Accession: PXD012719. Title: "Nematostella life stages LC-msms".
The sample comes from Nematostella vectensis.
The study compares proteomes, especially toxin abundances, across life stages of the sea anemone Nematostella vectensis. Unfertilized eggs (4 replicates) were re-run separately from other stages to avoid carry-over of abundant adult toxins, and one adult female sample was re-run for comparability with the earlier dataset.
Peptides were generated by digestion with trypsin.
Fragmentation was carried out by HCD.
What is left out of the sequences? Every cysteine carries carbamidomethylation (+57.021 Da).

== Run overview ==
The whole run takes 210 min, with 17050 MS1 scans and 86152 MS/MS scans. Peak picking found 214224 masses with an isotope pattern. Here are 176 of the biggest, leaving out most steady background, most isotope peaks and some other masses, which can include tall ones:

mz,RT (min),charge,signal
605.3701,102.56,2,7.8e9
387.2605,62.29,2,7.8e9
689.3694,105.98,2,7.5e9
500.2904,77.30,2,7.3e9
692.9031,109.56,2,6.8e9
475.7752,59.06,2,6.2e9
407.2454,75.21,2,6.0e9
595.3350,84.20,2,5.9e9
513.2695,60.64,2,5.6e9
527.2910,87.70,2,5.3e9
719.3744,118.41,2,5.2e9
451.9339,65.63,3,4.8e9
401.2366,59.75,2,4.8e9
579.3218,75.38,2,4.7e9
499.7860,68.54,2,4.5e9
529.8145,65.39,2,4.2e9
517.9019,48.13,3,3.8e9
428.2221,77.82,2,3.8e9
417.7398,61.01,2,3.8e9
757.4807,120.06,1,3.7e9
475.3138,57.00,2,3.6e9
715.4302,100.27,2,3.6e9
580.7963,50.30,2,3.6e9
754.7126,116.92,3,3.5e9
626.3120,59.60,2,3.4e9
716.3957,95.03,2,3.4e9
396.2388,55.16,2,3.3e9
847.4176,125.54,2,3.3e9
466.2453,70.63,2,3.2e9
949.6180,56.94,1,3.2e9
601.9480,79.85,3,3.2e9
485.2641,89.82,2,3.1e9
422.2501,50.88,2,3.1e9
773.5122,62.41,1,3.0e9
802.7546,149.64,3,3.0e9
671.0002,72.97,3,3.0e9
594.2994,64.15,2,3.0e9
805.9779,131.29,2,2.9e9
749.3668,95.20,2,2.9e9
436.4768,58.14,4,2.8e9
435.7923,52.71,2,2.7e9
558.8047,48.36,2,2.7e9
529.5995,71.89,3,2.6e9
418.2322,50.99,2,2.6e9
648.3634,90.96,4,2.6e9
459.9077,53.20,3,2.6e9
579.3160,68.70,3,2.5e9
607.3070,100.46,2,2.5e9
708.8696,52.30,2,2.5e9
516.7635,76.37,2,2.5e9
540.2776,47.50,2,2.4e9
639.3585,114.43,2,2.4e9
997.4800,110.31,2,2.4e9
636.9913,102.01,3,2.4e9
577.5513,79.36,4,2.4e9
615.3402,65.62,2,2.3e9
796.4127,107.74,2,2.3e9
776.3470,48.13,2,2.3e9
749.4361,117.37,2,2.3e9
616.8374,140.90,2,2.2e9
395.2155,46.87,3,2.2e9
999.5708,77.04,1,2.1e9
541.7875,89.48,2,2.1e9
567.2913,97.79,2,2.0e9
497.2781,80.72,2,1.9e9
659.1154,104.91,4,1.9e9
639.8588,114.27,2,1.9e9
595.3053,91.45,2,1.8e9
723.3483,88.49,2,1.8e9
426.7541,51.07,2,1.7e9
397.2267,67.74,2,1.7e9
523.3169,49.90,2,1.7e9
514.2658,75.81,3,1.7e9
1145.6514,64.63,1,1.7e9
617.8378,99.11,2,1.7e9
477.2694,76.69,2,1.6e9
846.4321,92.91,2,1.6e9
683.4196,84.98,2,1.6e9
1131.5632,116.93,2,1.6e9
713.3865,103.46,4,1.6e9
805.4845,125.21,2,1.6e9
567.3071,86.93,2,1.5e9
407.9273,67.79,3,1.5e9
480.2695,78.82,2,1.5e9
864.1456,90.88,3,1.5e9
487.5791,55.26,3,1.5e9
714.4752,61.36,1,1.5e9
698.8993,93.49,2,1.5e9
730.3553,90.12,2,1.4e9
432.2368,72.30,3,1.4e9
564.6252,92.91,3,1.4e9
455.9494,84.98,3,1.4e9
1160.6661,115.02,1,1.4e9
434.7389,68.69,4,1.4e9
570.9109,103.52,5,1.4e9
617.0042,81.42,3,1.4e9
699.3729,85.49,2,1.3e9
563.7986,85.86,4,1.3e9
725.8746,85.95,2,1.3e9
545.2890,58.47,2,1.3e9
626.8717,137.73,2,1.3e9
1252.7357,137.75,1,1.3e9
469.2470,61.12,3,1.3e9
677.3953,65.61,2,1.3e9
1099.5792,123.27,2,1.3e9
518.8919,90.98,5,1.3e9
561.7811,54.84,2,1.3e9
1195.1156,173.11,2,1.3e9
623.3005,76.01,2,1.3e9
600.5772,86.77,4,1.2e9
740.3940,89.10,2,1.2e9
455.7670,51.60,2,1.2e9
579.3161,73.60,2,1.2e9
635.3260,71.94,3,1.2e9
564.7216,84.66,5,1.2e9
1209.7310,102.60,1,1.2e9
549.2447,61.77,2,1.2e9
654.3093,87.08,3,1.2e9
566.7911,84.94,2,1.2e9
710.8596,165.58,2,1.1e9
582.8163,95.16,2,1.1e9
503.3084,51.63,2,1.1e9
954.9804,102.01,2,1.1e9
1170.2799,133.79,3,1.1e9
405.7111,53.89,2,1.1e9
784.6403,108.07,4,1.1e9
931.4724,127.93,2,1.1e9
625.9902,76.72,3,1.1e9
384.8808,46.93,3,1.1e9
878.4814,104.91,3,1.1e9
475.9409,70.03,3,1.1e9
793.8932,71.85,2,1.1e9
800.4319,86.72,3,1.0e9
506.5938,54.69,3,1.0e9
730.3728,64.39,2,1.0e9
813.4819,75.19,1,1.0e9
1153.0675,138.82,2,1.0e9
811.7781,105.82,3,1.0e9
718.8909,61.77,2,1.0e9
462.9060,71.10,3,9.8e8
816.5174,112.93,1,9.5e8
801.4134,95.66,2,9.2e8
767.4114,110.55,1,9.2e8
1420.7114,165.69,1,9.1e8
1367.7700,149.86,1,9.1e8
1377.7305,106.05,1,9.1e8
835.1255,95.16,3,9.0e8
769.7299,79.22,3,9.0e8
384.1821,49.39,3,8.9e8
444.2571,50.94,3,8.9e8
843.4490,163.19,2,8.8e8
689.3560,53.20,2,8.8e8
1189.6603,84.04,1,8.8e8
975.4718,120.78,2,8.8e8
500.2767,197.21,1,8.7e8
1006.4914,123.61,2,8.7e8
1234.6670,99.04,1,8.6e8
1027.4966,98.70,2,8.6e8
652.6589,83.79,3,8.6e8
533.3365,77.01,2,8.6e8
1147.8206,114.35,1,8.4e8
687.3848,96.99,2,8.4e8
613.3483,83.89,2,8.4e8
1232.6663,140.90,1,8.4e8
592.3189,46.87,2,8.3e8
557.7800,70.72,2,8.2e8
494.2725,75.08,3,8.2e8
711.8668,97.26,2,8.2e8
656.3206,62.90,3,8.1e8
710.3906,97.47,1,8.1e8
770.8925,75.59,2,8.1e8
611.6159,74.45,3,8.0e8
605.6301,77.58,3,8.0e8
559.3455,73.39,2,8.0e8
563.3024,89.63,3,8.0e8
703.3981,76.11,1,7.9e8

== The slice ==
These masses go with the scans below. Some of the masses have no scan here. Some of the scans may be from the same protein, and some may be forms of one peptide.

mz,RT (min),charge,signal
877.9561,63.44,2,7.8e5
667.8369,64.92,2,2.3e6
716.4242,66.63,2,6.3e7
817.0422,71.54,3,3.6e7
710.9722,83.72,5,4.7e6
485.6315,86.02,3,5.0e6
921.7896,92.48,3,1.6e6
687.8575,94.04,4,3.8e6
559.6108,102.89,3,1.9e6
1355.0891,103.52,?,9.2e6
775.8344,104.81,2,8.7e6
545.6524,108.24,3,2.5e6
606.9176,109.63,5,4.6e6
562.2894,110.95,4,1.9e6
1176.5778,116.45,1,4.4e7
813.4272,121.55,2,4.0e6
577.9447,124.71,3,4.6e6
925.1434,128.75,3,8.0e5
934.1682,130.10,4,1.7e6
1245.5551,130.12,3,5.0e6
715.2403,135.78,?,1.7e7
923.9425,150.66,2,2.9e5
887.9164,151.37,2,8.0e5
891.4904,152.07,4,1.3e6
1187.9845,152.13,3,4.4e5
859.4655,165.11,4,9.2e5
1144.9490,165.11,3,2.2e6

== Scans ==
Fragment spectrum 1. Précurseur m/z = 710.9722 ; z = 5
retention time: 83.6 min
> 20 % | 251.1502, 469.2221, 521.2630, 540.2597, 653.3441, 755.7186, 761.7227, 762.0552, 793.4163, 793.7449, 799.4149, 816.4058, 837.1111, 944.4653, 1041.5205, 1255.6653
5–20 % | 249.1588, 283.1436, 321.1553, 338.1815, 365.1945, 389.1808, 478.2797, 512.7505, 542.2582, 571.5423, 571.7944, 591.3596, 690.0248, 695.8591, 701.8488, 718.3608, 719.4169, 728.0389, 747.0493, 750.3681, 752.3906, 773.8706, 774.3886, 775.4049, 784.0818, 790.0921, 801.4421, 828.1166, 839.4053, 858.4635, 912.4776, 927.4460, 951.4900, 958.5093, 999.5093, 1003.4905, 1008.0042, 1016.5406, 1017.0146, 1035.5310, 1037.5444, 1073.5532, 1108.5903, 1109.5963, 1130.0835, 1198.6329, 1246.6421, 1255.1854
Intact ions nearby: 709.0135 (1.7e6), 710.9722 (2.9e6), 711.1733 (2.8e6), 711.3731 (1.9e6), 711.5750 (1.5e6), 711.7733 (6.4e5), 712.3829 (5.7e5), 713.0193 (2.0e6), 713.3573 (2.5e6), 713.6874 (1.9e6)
Putative peptide: LHNILQPYHHHIVEQHANTLLPQYLAMYR via the M+1 peak
How sure: 0.80
Not ruled out: LHNILQPYHHHIVEQ(deam)HANTLLPQYLAMYR, 0.10; LHNILQPYHHHIVEQHAN(deam)TLLPQYLAMYR, 0.10
Either deamidation, or the instrument picked a heavier isotope.
Source protein: 1-phosphatidylinositol-5-phosphate 4-kinase (NEMVEDRAFT_v1g237340, A7SKP4)
Peak assignments for the leading candidate:
ion	m/z
b2	251.1502
y2-NH3	321.1553
y2	338.1815
b3	365.1945
int. QPY	389.1808
y3	469.2221
b4	478.2797
y8-NH3^2	512.7505
y8^2	521.2630
y4	540.2597
b5	591.3596
y5	653.3441
b17^3	690.0248
b11^2	695.8591
b6	719.4169
b18^3	728.0389
b19^3	761.7227
b19^3 M+1	762.0552
b13-NH3^2	793.4163
b20^3	799.4149
y6	816.4058
b21^3	837.1111
y7-NH3	927.4460
y7	944.4653
y8	1041.5205
b21-NH3^2	1246.6421

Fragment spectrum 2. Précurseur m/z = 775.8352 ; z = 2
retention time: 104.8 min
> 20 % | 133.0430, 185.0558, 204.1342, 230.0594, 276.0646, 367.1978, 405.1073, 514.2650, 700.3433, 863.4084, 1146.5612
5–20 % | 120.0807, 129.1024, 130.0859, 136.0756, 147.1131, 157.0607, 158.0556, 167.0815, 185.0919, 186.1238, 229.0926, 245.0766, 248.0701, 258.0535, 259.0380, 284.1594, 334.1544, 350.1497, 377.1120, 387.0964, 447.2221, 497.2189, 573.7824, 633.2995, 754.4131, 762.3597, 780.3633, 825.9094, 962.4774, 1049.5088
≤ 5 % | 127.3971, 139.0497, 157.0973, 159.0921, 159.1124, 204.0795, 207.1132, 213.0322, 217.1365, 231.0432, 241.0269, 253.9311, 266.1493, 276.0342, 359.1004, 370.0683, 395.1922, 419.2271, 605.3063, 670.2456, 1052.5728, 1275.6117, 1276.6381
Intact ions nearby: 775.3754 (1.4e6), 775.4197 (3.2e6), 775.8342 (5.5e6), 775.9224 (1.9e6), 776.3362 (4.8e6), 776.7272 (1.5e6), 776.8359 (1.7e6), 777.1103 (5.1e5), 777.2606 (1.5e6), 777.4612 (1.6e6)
Putative peptide: CDEPSVYWFYGK
How sure: 0.99
Not ruled out: none in contention
Source protein: Phospholipase A2-like central domain-containing protein (NEMVEDRAFT_v1g111416, A7SAU9)
Peak assignments:
ion	m/z
immonium F	120.0807
y1-H2O	129.1024
y1-NH3	130.0859
a1	133.0430
immonium Y	136.0756
y1	147.1131
int. PS-CO	157.0973
immonium W	159.0921
int. PS-H2O	167.0815
int. PS	185.0919
y2-H2O	186.1238
y2	204.1342
int. DE	245.0766
a2	248.0701
b2-H2O	258.0535
int. PSV-H2O	266.1493
b2	276.0646
int. PSV	284.1594
int. WF	334.1544
int. YW	350.1497
y3	367.1978
a3	377.1120
b3-H2O	387.0964
b3	405.1073
int. PSVY	447.2221
int. YWF	497.2189
y4	514.2650
y9^2	573.7824
int. PSVYW	633.2995
b6-H2O	670.2456
y5	700.3433
y6	863.4084
y7	962.4774
y8	1049.5088
y9	1146.5612
y10	1275.6117

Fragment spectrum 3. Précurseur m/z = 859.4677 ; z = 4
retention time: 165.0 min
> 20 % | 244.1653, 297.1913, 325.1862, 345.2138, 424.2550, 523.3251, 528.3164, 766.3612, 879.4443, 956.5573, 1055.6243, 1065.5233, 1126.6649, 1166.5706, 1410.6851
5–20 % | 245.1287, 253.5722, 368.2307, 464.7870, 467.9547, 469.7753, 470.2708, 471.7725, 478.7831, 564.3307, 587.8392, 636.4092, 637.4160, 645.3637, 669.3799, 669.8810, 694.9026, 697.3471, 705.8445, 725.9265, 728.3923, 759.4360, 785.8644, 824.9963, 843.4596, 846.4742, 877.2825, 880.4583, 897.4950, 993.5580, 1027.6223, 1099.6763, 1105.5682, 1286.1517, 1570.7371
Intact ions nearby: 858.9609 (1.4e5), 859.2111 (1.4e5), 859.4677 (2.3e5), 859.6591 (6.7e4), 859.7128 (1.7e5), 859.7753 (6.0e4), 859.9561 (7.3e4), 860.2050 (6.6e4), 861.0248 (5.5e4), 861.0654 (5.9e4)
Putative peptide: FLDRLPTLVAPGGIVVLTCPFTWLEEYTPK via the M+2 peak
How sure: 0.99
Not ruled out: none in contention
Source protein: Methyltransferase type 11 domain-containing protein (NEMVEDRAFT_v1g178601, A7RJ18)
Peak assignments:
ion	m/z
y2	244.1653
int. PF	245.1287
int. VAPG	325.1862
y3	345.2138
int. PGGIV	424.2550
b8-H2O^2	469.7753
b8-NH3^2	470.2708
b8^2	478.7831
int. PGGIVV	523.3251
b9^2	528.3164
b5	645.3637
b13^2	669.3799
b13^2 M+1	669.8810
y11-NH3^2	697.3471
y11^2	705.8445
b14^2	725.9265
y6	766.3612
y12^2	785.8644
b16^2	824.9963
b7	843.4596
y7	879.4443
b8	956.5573
a9	1027.6223
b9	1055.6243
y8	1065.5233
y19^2	1105.5682
b10	1126.6649
y9	1166.5706
y11	1410.6851
y12	1570.7371

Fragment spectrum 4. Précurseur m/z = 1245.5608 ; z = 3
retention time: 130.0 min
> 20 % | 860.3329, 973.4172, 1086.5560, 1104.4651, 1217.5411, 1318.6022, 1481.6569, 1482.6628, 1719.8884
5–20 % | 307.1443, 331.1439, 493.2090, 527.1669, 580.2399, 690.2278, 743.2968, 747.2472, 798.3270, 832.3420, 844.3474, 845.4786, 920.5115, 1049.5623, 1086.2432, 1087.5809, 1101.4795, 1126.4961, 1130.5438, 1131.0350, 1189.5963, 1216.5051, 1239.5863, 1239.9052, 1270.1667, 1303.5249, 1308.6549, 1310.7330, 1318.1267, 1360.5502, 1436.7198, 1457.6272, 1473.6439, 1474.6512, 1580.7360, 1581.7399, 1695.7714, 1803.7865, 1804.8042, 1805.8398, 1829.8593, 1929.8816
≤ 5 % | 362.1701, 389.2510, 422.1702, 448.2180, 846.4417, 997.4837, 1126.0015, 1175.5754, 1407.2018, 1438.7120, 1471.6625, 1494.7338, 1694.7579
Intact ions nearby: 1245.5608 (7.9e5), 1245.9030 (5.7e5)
Putative peptide: HDNCYGIIQDSGICGLSFNVYTLPYTYSADCK via the M+3 peak
How sure: 0.95
Not ruled out: none in contention
Source protein: Phospholipase A2-like central domain-containing protein (NEMVEDRAFT_v1g111416, A7SAU9)
Peak assignments:
ion	m/z
y2	307.1443
int. GIC	331.1439
int. PYT	362.1701
y3	422.1702
int. SFNV	448.2180
y4	493.2090
b4	527.1669
y5	580.2399
b5	690.2278
y6	743.2968
b6	747.2472
a7	832.3420
y7	844.3474
b7	860.3329
b8	973.4172
b9	1101.4795
y9	1104.4651
b20^2	1126.0015
b20^2 M+1	1126.4961
b10	1216.5051
y10	1217.5411
b11	1303.5249
y11	1318.6022
b12	1360.5502
b13	1473.6439
b13 M+1	1474.6512
y12	1481.6569
y12 M+1	1482.6628
y13	1580.7360
y13 M+1	1581.7399
y14	1694.7579
y14 M+1	1695.7714
b16	1803.7865
b16 M+1	1804.8042

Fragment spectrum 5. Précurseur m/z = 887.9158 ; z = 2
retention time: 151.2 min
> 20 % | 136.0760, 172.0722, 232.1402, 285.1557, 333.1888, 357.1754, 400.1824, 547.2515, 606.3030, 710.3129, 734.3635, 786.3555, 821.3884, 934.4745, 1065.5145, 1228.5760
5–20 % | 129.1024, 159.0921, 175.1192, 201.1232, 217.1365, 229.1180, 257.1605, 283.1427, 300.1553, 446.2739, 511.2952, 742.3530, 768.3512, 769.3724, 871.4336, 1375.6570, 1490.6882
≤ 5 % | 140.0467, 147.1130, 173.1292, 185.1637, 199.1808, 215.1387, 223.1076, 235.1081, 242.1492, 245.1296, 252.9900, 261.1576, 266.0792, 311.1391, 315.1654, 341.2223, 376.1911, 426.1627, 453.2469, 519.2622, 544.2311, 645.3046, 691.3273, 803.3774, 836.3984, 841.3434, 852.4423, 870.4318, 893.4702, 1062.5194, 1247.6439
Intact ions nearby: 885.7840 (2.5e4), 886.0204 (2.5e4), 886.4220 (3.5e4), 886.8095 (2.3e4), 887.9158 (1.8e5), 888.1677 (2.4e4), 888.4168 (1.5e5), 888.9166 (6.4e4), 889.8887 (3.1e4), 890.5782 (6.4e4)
Putative peptide: (carb)-GALDFYMLSQCITGR
How sure: 0.90
Not ruled out: none in contention
Source protein: Phospholipase A2-like central domain-containing protein (NEMVEDRAFT_v1g111416, A7SAU9)
Peak assignments:
ion	m/z
immonium Y	136.0760
b2	172.0722
int. LS-CO	173.1292
y1	175.1192
int. LS	201.1232
int. IT	215.1387
int. ML-CO	217.1365
int. LD	229.1180
y2	232.1402
int. ML	245.1296
a3	257.1605
int. FY-CO	283.1427
b3	285.1557
int. ALD	300.1553
int. FY	311.1391
y3	333.1888
b4	400.1824
int. DFY	426.1627
y4	446.2739
b5	547.2515
y5	606.3030
b6	710.3129
y6	734.3635
y7-H2O	803.3774
y7	821.3884
b7	841.3434
y8	934.4745
y9	1065.5145
y10	1228.5760
y11	1375.6570
y12	1490.6882

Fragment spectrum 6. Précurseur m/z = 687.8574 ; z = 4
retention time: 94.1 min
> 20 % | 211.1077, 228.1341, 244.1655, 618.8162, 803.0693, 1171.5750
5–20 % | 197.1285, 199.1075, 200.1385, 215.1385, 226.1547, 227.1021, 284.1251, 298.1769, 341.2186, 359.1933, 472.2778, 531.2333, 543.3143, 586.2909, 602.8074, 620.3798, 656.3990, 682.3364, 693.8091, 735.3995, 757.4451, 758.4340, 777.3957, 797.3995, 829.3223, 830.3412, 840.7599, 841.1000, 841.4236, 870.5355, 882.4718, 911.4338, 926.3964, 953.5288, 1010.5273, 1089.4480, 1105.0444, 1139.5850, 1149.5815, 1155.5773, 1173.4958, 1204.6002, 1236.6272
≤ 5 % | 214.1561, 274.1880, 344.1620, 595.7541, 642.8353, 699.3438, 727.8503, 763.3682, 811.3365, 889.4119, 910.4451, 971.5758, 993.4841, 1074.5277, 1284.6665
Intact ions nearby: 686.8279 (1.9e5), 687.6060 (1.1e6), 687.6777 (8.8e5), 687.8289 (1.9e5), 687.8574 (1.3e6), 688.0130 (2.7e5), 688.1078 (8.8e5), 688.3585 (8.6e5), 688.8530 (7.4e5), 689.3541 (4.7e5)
Putative peptide: VQIPTGEFRPVTGEPEGAFDFTKPK via the M+1 peak
How sure: 0.90
Not ruled out: none in contention
Source protein: Aldose 1-epimerase (NEMVEDRAFT_v1g229971, A7SDT3)
Peak assignments:
ion	m/z
int. PV	197.1285
int. PT	199.1075
a2	200.1385
b2-NH3	211.1077
y2-H2O	226.1547
int. EP	227.1021
b2	228.1341
y2	244.1655
int. GEP	284.1251
int. PVT	298.1769
b3	341.2186
y11^2	618.8162
y5	620.3798
y6	735.3995
y22^3	803.0693
y23^3	840.7599
y23^3 M+1	841.1000
y7	882.4718
y9	1010.5273
y20^2	1105.0444
y10	1139.5850
y21^2	1155.5773
y11	1236.6272

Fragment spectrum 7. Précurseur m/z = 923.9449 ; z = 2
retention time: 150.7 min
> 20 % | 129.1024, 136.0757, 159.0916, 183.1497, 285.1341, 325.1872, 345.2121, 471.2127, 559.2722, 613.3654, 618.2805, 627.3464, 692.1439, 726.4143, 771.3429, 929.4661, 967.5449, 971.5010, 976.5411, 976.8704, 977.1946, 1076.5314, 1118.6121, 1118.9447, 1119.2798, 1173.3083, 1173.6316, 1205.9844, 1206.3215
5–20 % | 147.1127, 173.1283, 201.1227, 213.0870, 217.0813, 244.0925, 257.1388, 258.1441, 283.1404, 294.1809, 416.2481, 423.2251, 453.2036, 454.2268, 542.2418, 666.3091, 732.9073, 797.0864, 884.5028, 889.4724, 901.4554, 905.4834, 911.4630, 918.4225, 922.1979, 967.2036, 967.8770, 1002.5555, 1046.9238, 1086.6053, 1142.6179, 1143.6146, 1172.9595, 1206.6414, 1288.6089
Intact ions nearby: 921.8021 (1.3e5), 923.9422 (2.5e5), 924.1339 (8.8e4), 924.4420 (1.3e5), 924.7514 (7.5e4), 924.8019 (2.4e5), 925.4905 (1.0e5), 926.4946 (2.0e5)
Putative peptide: HFWFPTLFPDPLNES
How sure: 0.90
Not ruled out: none in contention
Source protein: Vacuolar-sorting protein SNF8 (NEMVEDRAFT_v1g178046, A7RHS4)
Peak assignments:
ion	m/z
immonium W	159.0916
y2-H2O	217.0813
a2	257.1388
b2	285.1341
int. PLN	325.1872
int. PDPL	423.2251
b3-H2O	453.2036
int. PLNE	454.2268
b3	471.2127
y5-NH3	542.2418
y5	559.2722
b4	618.2805
int. PDPLNE	666.3091
y7	771.3429
b7-H2O	911.4630
y8	918.4225
b7	929.4661
b8	1076.5314
b10	1288.6089

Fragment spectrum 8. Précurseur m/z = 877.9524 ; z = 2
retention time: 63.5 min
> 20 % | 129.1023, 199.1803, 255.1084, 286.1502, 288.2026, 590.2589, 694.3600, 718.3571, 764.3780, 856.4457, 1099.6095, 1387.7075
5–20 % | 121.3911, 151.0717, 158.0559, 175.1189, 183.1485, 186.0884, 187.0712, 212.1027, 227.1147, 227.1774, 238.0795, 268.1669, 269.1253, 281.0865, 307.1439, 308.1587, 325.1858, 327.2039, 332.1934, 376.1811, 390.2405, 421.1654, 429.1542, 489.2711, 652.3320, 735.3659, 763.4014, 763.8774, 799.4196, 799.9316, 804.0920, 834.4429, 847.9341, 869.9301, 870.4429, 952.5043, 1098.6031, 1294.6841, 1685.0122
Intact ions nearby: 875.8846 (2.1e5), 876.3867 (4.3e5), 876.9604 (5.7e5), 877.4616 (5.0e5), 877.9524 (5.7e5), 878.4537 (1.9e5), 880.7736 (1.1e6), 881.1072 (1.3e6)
Putative peptide: unassigned

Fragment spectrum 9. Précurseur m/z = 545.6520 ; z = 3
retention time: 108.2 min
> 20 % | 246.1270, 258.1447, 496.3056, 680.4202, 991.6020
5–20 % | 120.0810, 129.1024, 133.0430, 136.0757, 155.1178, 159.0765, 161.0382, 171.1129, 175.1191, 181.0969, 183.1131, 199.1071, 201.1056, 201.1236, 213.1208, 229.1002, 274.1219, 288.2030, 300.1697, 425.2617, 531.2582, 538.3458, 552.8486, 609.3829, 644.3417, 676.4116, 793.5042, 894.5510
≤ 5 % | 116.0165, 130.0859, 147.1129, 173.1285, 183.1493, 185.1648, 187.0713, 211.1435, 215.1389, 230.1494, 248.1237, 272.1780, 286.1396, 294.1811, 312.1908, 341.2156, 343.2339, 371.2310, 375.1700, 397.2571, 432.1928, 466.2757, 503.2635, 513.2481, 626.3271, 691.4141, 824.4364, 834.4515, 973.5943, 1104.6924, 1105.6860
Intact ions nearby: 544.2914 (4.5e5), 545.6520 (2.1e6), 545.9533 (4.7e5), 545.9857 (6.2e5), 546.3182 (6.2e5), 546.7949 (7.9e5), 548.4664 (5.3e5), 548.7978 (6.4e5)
Putative peptide: CITGVLPTLAALHLR
How sure: 0.75
Not ruled out: none in contention
Peak assignments:
ion	m/z
a1	133.0430
int. TG	159.0765
int. PT-CO	171.1129
y1	175.1191
int. PT-H2O	181.0969
int. LP-CO	183.1493
int. PT	199.1071
int. LP	211.1435
int. IT	215.1389
a2	246.1270
int. TGV	258.1447
b2	274.1219
y2	288.2030
int. LPT-H2O	294.1811
int. LPT	312.1908
int. ITGV	371.2310
b3	375.1700
y7^2	397.2571
y3	425.2617
b4	432.1928
y9^2	496.3056
a5	503.2635
b5-H2O	513.2481
b5	531.2582
y4	538.3458
y10^2	552.8486
y5	609.3829
b6-H2O	626.3271
b6	644.3417
y6	680.4202
y7	793.5042
b8-H2O	824.4364
y8	894.5510
y9-H2O	973.5943
y9	991.6020
y10	1104.6924
y10 M+1	1105.6860

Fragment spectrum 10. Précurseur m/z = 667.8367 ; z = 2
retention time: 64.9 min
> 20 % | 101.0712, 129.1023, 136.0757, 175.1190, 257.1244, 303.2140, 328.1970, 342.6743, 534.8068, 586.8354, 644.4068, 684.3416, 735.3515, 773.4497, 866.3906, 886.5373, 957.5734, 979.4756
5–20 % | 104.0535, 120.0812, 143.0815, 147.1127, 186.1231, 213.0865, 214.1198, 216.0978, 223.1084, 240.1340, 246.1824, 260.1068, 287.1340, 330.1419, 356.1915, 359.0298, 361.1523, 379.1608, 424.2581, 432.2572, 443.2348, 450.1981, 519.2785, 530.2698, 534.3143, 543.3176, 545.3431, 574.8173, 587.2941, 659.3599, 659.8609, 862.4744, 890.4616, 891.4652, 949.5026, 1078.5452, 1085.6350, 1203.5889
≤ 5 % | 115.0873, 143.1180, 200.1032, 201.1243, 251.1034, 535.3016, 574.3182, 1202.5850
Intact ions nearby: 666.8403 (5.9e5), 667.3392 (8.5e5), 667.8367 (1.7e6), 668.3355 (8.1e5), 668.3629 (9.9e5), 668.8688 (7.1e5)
Putative peptide: AANVLMSETGDVK
How sure: 0.99
Not ruled out: none in contention
Source protein: non-specific serine/threonine protein kinase (NEMVEDRAFT_v1g135318, A7SWI4)
Peak assignments:
ion	m/z
immonium M	104.0535
a2	115.0873
y1-H2O	129.1023
b2	143.0815
y1	147.1127
y2	246.1824
b3	257.1244
a4	328.1970
b4	356.1915
y5	519.2785
y7	735.3515
y8	866.3906
y9	979.4756
y10	1078.5452

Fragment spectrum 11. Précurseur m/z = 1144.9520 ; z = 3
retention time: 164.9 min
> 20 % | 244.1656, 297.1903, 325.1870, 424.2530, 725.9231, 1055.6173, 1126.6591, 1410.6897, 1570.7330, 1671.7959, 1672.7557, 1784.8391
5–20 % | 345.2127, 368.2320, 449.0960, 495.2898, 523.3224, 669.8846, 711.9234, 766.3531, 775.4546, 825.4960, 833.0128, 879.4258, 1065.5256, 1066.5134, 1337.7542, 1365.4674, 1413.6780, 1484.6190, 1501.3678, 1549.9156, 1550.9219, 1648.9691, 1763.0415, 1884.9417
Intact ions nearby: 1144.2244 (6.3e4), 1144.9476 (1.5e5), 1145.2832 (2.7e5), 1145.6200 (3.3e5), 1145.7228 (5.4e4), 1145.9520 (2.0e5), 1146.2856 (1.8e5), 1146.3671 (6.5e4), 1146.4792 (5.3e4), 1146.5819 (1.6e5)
Putative peptide: FLDRLPTLVAPGGIVVLTCPFTWLEEYTPK
How sure: 0.90
Not ruled out: none in contention
Source protein: Methyltransferase type 11 domain-containing protein (NEMVEDRAFT_v1g178601, A7RJ18)
Peak assignments:
ion	m/z
y2	244.1656
int. VAPG	325.1870
y3	345.2127
int. PGGIV	424.2530
int. PGGIVV	523.3224
b14^2	725.9231
y6	766.3531
b15^2	775.4546
b9	1055.6173
y8	1065.5256
b10	1126.6591
b13	1337.7542
y11	1410.6897
b15	1549.9156
b15 M+1	1550.9219
y12	1570.7330
b16	1648.9691
y13	1671.7959
y14	1784.8391

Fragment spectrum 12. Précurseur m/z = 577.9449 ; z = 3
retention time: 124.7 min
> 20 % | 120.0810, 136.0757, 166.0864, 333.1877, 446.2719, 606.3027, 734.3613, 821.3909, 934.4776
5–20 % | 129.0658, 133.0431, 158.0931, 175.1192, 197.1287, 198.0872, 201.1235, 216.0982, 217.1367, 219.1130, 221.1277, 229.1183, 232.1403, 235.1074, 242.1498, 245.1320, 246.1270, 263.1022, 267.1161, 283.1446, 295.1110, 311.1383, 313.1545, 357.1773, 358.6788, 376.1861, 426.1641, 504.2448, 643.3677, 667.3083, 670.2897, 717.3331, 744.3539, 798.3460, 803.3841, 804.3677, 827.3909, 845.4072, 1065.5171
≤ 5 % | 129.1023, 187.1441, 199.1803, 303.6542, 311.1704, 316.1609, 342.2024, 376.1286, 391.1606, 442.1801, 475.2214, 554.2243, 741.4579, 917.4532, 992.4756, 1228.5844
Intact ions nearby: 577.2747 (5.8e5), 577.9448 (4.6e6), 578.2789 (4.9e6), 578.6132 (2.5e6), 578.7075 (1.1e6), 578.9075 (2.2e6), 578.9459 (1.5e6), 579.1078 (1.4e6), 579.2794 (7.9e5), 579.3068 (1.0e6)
Against scan 5, the neutral mass is about 43.00 Da lighter. Recurring here: that scan's y3, y4, y5, y6, y7, y8, y9 and y10. Moved by the same mass: that scan's b2 to 129.0658, b3 to 242.1498, b4 to 357.1773, b5 to 504.2448, b6 to 667.3083.
Putative peptide: GALDFYMLSQCITGR
How sure: 0.99
Not ruled out: none in contention
Source protein: Phospholipase A2-like central domain-containing protein (NEMVEDRAFT_v1g111416, A7SAU9)
Peak assignments:
ion	m/z
immonium F	120.0810
b2	129.0658
immonium C(cam)	133.0431
immonium Y	136.0757
y1-NH3	158.0931
y1	175.1192
int. SQ-H2O	198.0872
int. LS	201.1235
int. SQ	216.0982
int. ML-CO	217.1367
int. LD	229.1183
y2	232.1403
int. DF-CO	235.1074
b3	242.1498
int. ML	245.1320
int. DF	263.1022
int. YM-CO	267.1161
int. FY-CO	283.1446
int. YM	295.1110
y5^2	303.6542
int. FY	311.1383
y3-NH3	316.1609
y3	333.1877
b4	357.1773
y6-H2O^2	358.6788
int. SQC	376.1286
int. LDF	376.1861
int. DFY	426.1641
int. FYM	442.1801
y4	446.2719
b5	504.2448
y5	606.3027
b6	667.3083
y6-NH3	717.3331
y6	734.3613
b7	798.3460
y7-H2O	803.3841
y7-NH3	804.3677
y7	821.3909
y8-NH3	917.4532
y8	934.4776
y9	1065.5171
y10	1228.5844

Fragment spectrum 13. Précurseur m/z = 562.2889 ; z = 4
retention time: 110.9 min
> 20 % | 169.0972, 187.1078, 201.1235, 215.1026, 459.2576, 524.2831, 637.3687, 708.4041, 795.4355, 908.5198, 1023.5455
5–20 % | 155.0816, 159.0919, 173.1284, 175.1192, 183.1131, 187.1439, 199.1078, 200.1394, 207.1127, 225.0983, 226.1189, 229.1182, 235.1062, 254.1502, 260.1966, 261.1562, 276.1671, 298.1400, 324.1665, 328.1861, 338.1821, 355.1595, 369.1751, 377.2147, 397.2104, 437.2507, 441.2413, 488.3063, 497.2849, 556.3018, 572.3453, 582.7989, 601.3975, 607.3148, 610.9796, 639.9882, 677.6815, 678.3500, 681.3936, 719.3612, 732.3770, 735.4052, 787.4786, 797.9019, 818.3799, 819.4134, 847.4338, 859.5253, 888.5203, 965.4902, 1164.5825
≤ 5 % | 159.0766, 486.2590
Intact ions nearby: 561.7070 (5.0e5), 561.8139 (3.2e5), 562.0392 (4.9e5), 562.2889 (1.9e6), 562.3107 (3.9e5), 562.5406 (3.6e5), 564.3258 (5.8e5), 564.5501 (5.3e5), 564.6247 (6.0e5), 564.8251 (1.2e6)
Putative peptide: DVLSHVMWIDADKYLPTNK via the M+1 peak
How sure: 0.99
Not ruled out: none in contention
Source protein: Aldose 1-epimerase (NEMVEDRAFT_v1g229971, A7SDT3)
Peak assignments:
ion	m/z
immonium W	159.0919
a2	187.1078
b2	215.1026
y2	261.1562
int. SHV	324.1665
b3	328.1861
int. LSH	338.1821
b4-H2O	397.2104
int. VLSH	437.2507
y4-H2O	441.2413
y4	459.2576
y5	572.3453
y10^2	582.7989
y15^3	610.9796
y16^3	639.9882
y17^3	677.6815
y12^2	732.3770
y6	735.4052
y13^2	797.9019
y14^2	847.4338
y10	1164.5825

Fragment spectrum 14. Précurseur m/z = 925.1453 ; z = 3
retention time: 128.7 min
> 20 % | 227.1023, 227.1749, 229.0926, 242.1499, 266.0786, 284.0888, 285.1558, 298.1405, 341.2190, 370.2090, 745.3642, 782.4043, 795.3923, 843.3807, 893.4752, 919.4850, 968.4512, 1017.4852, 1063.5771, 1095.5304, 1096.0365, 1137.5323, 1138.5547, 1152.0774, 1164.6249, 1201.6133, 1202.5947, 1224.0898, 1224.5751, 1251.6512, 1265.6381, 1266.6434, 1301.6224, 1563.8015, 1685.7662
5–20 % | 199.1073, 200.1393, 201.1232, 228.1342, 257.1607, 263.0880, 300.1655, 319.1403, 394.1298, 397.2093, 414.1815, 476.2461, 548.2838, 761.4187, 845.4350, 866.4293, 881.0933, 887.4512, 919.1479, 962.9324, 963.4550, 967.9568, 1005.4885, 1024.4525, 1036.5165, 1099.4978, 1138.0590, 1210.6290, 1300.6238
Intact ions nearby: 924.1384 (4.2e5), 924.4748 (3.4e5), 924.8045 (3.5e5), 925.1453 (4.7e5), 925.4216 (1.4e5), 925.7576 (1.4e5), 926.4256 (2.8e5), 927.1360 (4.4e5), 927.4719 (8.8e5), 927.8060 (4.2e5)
Putative peptide: VLQIFTNQPGMQLYTGNFLEGNTGK via the M+3 peak
How sure: 0.50
Not ruled out: none in contention
Source protein: Aldose 1-epimerase (NEMVEDRAFT_v1g229971, A7SDT3), if the peptide is right
Peak assignments:
ion	m/z
b3	341.2190
y5	476.2461
y10	1036.5165
y11	1137.5323
y12	1300.6238
y12 M+1	1301.6224

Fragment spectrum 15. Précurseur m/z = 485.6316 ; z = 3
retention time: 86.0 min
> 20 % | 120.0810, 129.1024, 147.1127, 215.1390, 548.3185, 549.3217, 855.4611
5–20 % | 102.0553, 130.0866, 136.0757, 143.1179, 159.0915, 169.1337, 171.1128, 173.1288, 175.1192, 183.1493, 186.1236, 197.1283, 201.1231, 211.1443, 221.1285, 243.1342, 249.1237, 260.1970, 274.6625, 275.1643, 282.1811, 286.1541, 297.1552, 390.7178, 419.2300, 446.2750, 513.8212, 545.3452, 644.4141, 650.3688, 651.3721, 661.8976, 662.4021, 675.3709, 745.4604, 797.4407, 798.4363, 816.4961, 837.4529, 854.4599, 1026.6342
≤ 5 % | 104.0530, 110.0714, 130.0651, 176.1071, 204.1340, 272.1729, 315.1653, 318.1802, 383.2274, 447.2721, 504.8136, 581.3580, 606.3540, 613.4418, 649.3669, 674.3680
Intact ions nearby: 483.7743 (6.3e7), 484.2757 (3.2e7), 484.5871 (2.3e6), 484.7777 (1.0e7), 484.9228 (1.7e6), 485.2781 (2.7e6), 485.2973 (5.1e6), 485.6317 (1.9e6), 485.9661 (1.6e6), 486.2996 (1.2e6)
Putative peptide: LEGKPLATVVWLK via the M+1 peak
How sure: 0.99
Not ruled out: none in contention
Source protein: Ig-like domain-containing protein (NEMVEDRAFT_v1g50586, A7RT26)
Peak assignments:
ion	m/z
immonium E	102.0553
y1-H2O	129.1024
y1-NH3	130.0866
y1	147.1127
immonium W	159.0915
a2	215.1390
b2	243.1342
y2	260.1970
int. PLA	282.1811
int. EGK-H2O	297.1552
int. EGK	315.1653
int. PLAT	383.2274
y3	446.2750
b10^2	504.8136
y9^2	513.8212
y4	545.3452
y5	644.4141
y12-H2O^2	661.8976
y12-H2O^2 M+1	662.4021
y6	745.4604
y7	816.4961
y9	1026.6342

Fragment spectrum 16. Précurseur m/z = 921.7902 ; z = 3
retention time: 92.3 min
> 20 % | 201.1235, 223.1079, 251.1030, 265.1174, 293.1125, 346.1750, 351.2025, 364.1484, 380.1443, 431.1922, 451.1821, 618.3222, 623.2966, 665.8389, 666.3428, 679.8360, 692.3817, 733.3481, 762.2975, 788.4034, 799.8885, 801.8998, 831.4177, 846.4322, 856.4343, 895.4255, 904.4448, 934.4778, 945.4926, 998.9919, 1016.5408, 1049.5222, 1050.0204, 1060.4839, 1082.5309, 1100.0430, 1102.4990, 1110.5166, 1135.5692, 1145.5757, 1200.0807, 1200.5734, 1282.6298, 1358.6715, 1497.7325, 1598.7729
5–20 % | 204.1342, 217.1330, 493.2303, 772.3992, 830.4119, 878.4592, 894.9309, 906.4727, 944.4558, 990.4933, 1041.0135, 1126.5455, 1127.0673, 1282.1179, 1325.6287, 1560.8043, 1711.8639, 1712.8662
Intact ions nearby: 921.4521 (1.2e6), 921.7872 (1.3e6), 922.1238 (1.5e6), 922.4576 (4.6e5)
Putative peptide: LSYEATTEGVLTSQHEAVIDSQIDR via the M+1 peak
How sure: 0.99
Not ruled out: none in contention
Source protein: Methyltransferase type 11 domain-containing protein (NEMVEDRAFT_v1g178601, A7RJ18)
Peak assignments:
ion	m/z
b2	201.1235
int. SY-CO	223.1079
int. SY	251.1030
int. YE-CO	265.1174
int. YE	293.1125
b3-H2O	346.1750
int. YEA	364.1484
int. SYE	380.1443
int. SYEA	451.1821
b4	493.2303
y5	618.3222
y6	733.3481
y14^2	799.8885
y7	846.4322
y15^2	856.4343
y17^2	934.4778
y8	945.4926
y18-NH3^2	990.4933
y18^2	998.9919
y9	1016.5408
y19-NH3^2	1041.0135
y19^2	1049.5222
y19^2 M+1	1050.0204
y20^2	1100.0430
y21-H2O^2	1126.5455
y21-NH3^2	1127.0673
y21^2	1135.5692
y10	1145.5757
y22^2	1200.0807
y22^2 M+1	1200.5734
y11	1282.6298
y13	1497.7325
y14	1598.7729
y15	1711.8639
y15 M+1	1712.8662

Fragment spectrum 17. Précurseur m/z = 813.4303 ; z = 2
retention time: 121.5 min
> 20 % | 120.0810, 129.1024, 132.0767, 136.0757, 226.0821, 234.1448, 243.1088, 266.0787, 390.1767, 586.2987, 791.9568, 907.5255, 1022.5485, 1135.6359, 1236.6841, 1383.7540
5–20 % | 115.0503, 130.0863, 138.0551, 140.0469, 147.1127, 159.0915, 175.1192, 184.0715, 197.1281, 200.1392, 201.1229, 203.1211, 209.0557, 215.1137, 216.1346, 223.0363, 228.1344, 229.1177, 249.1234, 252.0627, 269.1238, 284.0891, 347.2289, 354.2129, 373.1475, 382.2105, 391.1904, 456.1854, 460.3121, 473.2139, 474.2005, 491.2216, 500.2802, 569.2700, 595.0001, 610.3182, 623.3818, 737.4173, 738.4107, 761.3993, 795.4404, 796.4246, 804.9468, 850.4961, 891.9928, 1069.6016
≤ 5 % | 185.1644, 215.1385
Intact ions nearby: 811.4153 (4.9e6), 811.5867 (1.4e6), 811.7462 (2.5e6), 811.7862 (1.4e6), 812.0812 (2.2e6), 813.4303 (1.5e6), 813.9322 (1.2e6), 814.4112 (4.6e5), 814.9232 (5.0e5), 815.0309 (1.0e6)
Putative peptide: NQFTIDGLNYLLSK
How sure: 0.99
Not ruled out: none in contention
Source protein: Uncharacterized protein (NEMVEDRAFT_v1g203288, A7RWQ1)
Peak assignments:
ion	m/z
immonium F	120.0810
y1-H2O	129.1024
y1-NH3	130.0863
immonium Y	136.0757
y1	147.1127
int. TI-H2O	197.1281
int. LN-CO	200.1392
int. LS	201.1229
a2	215.1137
int. TI	215.1385
y2-H2O	216.1346
b2-NH3	226.0821
int. LN	228.1344
int. ID	229.1177
y2	234.1448
b2	243.1088
int. FT	249.1234
y3	347.2289
b3-NH3	373.1475
b3	390.1767
y4	460.3121
b4-H2O	473.2139
b4-NH3	474.2005
b4	491.2216
b5-H2O	586.2987
y5	623.3818
y6	737.4173
y7	850.4961
y8	907.5255
y9	1022.5485
y10	1135.6359
y11	1236.6841
y12	1383.7540

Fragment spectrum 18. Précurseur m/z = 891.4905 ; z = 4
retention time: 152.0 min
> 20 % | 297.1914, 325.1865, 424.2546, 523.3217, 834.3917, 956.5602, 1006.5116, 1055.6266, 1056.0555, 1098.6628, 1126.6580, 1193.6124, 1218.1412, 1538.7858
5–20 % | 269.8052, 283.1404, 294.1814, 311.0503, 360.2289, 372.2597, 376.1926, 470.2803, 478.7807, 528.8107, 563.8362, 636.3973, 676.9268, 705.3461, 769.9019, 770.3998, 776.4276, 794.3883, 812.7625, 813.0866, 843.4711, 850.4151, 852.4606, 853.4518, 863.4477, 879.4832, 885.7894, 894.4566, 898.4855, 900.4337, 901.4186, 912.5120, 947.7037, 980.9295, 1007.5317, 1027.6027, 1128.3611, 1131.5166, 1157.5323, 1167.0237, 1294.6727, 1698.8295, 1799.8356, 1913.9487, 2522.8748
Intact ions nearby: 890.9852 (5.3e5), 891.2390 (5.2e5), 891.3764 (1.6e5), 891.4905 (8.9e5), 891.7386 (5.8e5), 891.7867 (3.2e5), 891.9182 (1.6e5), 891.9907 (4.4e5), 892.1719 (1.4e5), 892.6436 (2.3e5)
Putative peptide: FLDRLPTLVAPGGIVVLTCPFTWLEEYTPKK via the M+2 peak
How sure: 0.99
Not ruled out: none in contention
Source protein: Methyltransferase type 11 domain-containing protein (NEMVEDRAFT_v1g178601, A7RJ18)
Peak assignments:
ion	m/z
int. APGG	283.1404
int. VAPG	325.1865
y3	372.2597
b3	376.1926
int. PGGIV	424.2546
b8^2	478.7807
int. PGGIVV	523.3217
b10^2	563.8362
y12^2	769.9019
y12^2 M+1	770.3998
b7	843.4711
y7	894.4566
y14^2	900.4337
b8	956.5602
y16^2	1006.5116
y8	1007.5317
b9	1055.6266
y17^2	1056.0555
a10	1098.6628
b10	1126.6580
y9	1193.6124
y21^2	1218.1412
y10	1294.6727
y12	1538.7858
y13	1698.8295
y14	1799.8356

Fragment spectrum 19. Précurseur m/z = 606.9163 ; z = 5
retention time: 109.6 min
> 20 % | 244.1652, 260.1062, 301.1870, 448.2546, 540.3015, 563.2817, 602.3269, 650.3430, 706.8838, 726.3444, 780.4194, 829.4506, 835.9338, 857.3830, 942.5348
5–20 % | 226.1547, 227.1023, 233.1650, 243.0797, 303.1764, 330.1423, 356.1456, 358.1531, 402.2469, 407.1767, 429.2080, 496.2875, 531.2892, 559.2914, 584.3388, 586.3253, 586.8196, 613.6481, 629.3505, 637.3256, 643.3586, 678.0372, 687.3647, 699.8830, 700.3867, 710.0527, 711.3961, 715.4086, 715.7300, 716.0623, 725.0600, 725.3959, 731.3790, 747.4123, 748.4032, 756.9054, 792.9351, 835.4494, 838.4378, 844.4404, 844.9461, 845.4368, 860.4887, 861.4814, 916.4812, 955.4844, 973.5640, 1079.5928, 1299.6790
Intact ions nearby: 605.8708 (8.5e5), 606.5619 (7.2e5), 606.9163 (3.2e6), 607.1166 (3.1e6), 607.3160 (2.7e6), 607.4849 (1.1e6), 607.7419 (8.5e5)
Putative peptide: KLVNEYLLFHYGKPEEVLMYDFGPK via the M+1 peak
How sure: 0.99
Not ruled out: none in contention
Source protein: Methyltransferase type 11 domain-containing protein (NEMVEDRAFT_v1g178601, A7RJ18)
Peak assignments:
ion	m/z
y2-H2O	226.1547
y2	244.1652
y3	301.1870
int. PEE	356.1456
int. HYG	358.1531
y4	448.2546
y5	563.2817
b5	584.3388
b10^2	629.3505
b17^3	687.3647
b18^3	725.0600
b18^3 M+1	725.3959
y6	726.3444
y7	857.3830
b7	860.4887
b15^2	916.4812
b8	973.5640

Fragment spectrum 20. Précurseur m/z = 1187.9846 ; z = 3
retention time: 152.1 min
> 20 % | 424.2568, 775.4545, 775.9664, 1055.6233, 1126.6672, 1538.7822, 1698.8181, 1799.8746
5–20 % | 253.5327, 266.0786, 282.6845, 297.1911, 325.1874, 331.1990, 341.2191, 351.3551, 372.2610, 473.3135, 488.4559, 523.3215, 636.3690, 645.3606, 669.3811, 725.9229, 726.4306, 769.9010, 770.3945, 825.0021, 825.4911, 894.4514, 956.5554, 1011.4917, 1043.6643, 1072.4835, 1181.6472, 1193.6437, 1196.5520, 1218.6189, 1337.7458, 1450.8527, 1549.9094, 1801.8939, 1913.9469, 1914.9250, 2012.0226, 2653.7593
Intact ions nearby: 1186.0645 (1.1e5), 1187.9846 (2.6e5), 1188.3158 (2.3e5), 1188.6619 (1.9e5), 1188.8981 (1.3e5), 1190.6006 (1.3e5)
Putative peptide: FLDRLPTLVAPGGIVVLTCPFTWLEEYTPKK via the M+1 peak
How sure: 0.99
Not ruled out: none in contention
Source protein: Methyltransferase type 11 domain-containing protein (NEMVEDRAFT_v1g178601, A7RJ18)
Peak assignments:
ion	m/z
int. VAPG	325.1874
y3	372.2610
int. PGGIV	424.2568
y4	473.3135
int. PGGIVV	523.3215
y5	636.3690
b5	645.3606
b13^2	669.3811
b14^2	725.9229
b14^2 M+1	726.4306
y12^2	769.9010
b15^2	775.4545
b16^2	825.0021
y7	894.4514
b8	956.5554
b9	1055.6233
b10	1126.6672
prec-H2O^3	1181.6472
y9	1193.6437
b13	1337.7458
b14	1450.8527
y12	1538.7822
b15	1549.9094
y13	1698.8181
y14	1799.8746
y16	2012.0226

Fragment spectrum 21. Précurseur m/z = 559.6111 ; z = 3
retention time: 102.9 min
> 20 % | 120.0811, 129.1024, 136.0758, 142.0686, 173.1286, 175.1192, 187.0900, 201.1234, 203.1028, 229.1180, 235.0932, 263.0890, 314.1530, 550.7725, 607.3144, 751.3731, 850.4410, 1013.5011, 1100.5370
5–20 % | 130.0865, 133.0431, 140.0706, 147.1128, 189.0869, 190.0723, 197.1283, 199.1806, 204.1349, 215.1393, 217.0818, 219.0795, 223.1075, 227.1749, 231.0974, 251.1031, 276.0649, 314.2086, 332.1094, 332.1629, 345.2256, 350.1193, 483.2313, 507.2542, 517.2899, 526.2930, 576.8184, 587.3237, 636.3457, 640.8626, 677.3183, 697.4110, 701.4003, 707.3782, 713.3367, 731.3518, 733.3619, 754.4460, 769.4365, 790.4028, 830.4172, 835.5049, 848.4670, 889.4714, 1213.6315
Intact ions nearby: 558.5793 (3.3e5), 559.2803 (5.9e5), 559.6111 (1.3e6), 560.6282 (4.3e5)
Putative peptide: not identified

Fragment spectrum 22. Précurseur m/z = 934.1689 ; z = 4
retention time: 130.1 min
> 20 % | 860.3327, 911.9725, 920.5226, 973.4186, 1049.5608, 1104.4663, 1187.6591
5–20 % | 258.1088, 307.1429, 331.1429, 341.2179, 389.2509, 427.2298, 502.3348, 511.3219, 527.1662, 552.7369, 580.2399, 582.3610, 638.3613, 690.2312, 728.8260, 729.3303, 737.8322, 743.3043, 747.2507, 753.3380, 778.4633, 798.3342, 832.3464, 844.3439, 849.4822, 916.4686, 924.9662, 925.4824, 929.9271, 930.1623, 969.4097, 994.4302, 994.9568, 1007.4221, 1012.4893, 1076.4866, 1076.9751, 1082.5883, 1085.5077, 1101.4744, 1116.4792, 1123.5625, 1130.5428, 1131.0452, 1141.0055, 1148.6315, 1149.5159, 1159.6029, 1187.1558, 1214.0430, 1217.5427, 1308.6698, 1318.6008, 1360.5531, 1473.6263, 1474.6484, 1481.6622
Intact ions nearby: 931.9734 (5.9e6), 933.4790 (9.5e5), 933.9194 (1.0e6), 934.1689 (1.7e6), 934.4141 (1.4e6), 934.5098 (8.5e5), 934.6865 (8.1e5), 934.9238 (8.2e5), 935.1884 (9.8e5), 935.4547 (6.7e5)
Putative peptide: HDNCYGIIQDSGICGLSFNVYTLPYTYSADCK via the M+2 peak
How sure: 0.95
Not ruled out: none in contention
Source protein: Phospholipase A2-like central domain-containing protein (NEMVEDRAFT_v1g111416, A7SAU9)
Peak assignments:
ion	m/z
y2	307.1429
int. GIC	331.1429
b4	527.1662
y9^2	552.7369
y5	580.2399
b5	690.2312
y6	743.3043
b6	747.2507
y7	844.3439
b7	860.3327
b8	973.4186
y8	1007.4221
y17-H2O^2	1012.4893
b9	1101.4744
y9	1104.4663
y10	1217.5427
y11	1318.6008
b12	1360.5531
b13	1473.6263
y12	1481.6622

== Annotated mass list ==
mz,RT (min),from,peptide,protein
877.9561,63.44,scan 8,unlabelled,-
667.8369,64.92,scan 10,AANVLMSETGDVK,non-specific serine/threonine protein kinase (A7SWI4)
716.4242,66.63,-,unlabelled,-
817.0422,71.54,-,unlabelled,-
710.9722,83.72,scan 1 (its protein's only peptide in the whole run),LHNILQPYHHHIVEQHANTLLPQYLAMYR via the M+1 peak (uncertain),1-phosphatidylinositol-5-phosphate 4-kinase (A7SKP4) (rests on one peptide)
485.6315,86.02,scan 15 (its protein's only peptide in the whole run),LEGKPLATVVWLK via the M+1 peak,Ig-like domain-containing protein (A7RT26) (rests on one peptide)
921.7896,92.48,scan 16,LSYEATTEGVLTSQHEAVIDSQIDR via the M+1 peak,Methyltransferase type 11 domain-containing protein (A7RJ18)
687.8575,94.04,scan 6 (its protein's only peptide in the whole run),VQIPTGEFRPVTGEPEGAFDFTKPK via the M+1 peak,Aldose 1-epimerase (A7SDT3) (rests on one peptide)
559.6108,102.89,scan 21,unlabelled,-
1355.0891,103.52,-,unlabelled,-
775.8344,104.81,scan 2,CDEPSVYWFYGK,Phospholipase A2-like central domain-containing protein (A7SAU9)
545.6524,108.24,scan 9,CITGVLPTLAALHLR (uncertain),-
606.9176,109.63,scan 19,KLVNEYLLFHYGKPEEVLMYDFGPK via the M+1 peak,Methyltransferase type 11 domain-containing protein (A7RJ18)
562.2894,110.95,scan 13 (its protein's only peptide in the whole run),DVLSHVMWIDADKYLPTNK via the M+1 peak,Aldose 1-epimerase (A7SDT3) (rests on one peptide)
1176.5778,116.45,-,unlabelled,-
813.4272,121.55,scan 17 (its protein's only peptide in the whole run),NQFTIDGLNYLLSK,Uncharacterized protein (A7RWQ1) (rests on one peptide)
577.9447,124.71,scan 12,GALDFYMLSQCITGR,Phospholipase A2-like central domain-containing protein (A7SAU9)
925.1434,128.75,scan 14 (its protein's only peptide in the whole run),VLQIFTNQPGMQLYTGNFLEGNTGK via the M+3 peak (only a guess),"Aldose 1-epimerase (A7SDT3), if the peptide is right (rests on one peptide)"
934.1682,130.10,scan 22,HDNCYGIIQDSGICGLSFNVYTLPYTYSADCK via the M+2 peak,Phospholipase A2-like central domain-containing protein (A7SAU9)
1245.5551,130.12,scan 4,HDNCYGIIQDSGICGLSFNVYTLPYTYSADCK via the M+3 peak,Phospholipase A2-like central domain-containing protein (A7SAU9)
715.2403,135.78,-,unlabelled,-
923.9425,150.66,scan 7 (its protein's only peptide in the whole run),HFWFPTLFPDPLNES,Vacuolar-sorting protein SNF8 (A7RHS4) (rests on one peptide)
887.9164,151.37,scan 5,(carb)-GALDFYMLSQCITGR,Phospholipase A2-like central domain-containing protein (A7SAU9)
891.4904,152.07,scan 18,FLDRLPTLVAPGGIVVLTCPFTWLEEYTPKK via the M+2 peak,Methyltransferase type 11 domain-containing protein (A7RJ18)
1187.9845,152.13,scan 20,FLDRLPTLVAPGGIVVLTCPFTWLEEYTPKK via the M+1 peak,Methyltransferase type 11 domain-containing protein (A7RJ18)
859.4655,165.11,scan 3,FLDRLPTLVAPGGIVVLTCPFTWLEEYTPK via the M+2 peak,Methyltransferase type 11 domain-containing protein (A7RJ18)
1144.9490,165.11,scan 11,FLDRLPTLVAPGGIVVLTCPFTWLEEYTPK,Methyltransferase type 11 domain-containing protein (A7RJ18)

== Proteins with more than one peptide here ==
- Scans 2, 4, 5, 12 and 22: 3 peptides of Phospholipase A2-like central domain-containing protein (NEMVEDRAFT_v1g111416, A7SAU9). These scans cover residues 3-17, 48-79 and 81-92 of its 128 residues.
- Scans 3, 11, 16, 18, 19 and 20: 4 peptides of Methyltransferase type 11 domain-containing protein (NEMVEDRAFT_v1g178601, A7RJ18). These scans cover residues 39-63, 131-155 and 193-223 of its 290 residues.
- Scans 6 and 13: 2 peptides of Aldose 1-epimerase (NEMVEDRAFT_v1g229971, A7SDT3). These scans cover residues 191-234 of its 345 residues. Scan 14 may belong here too.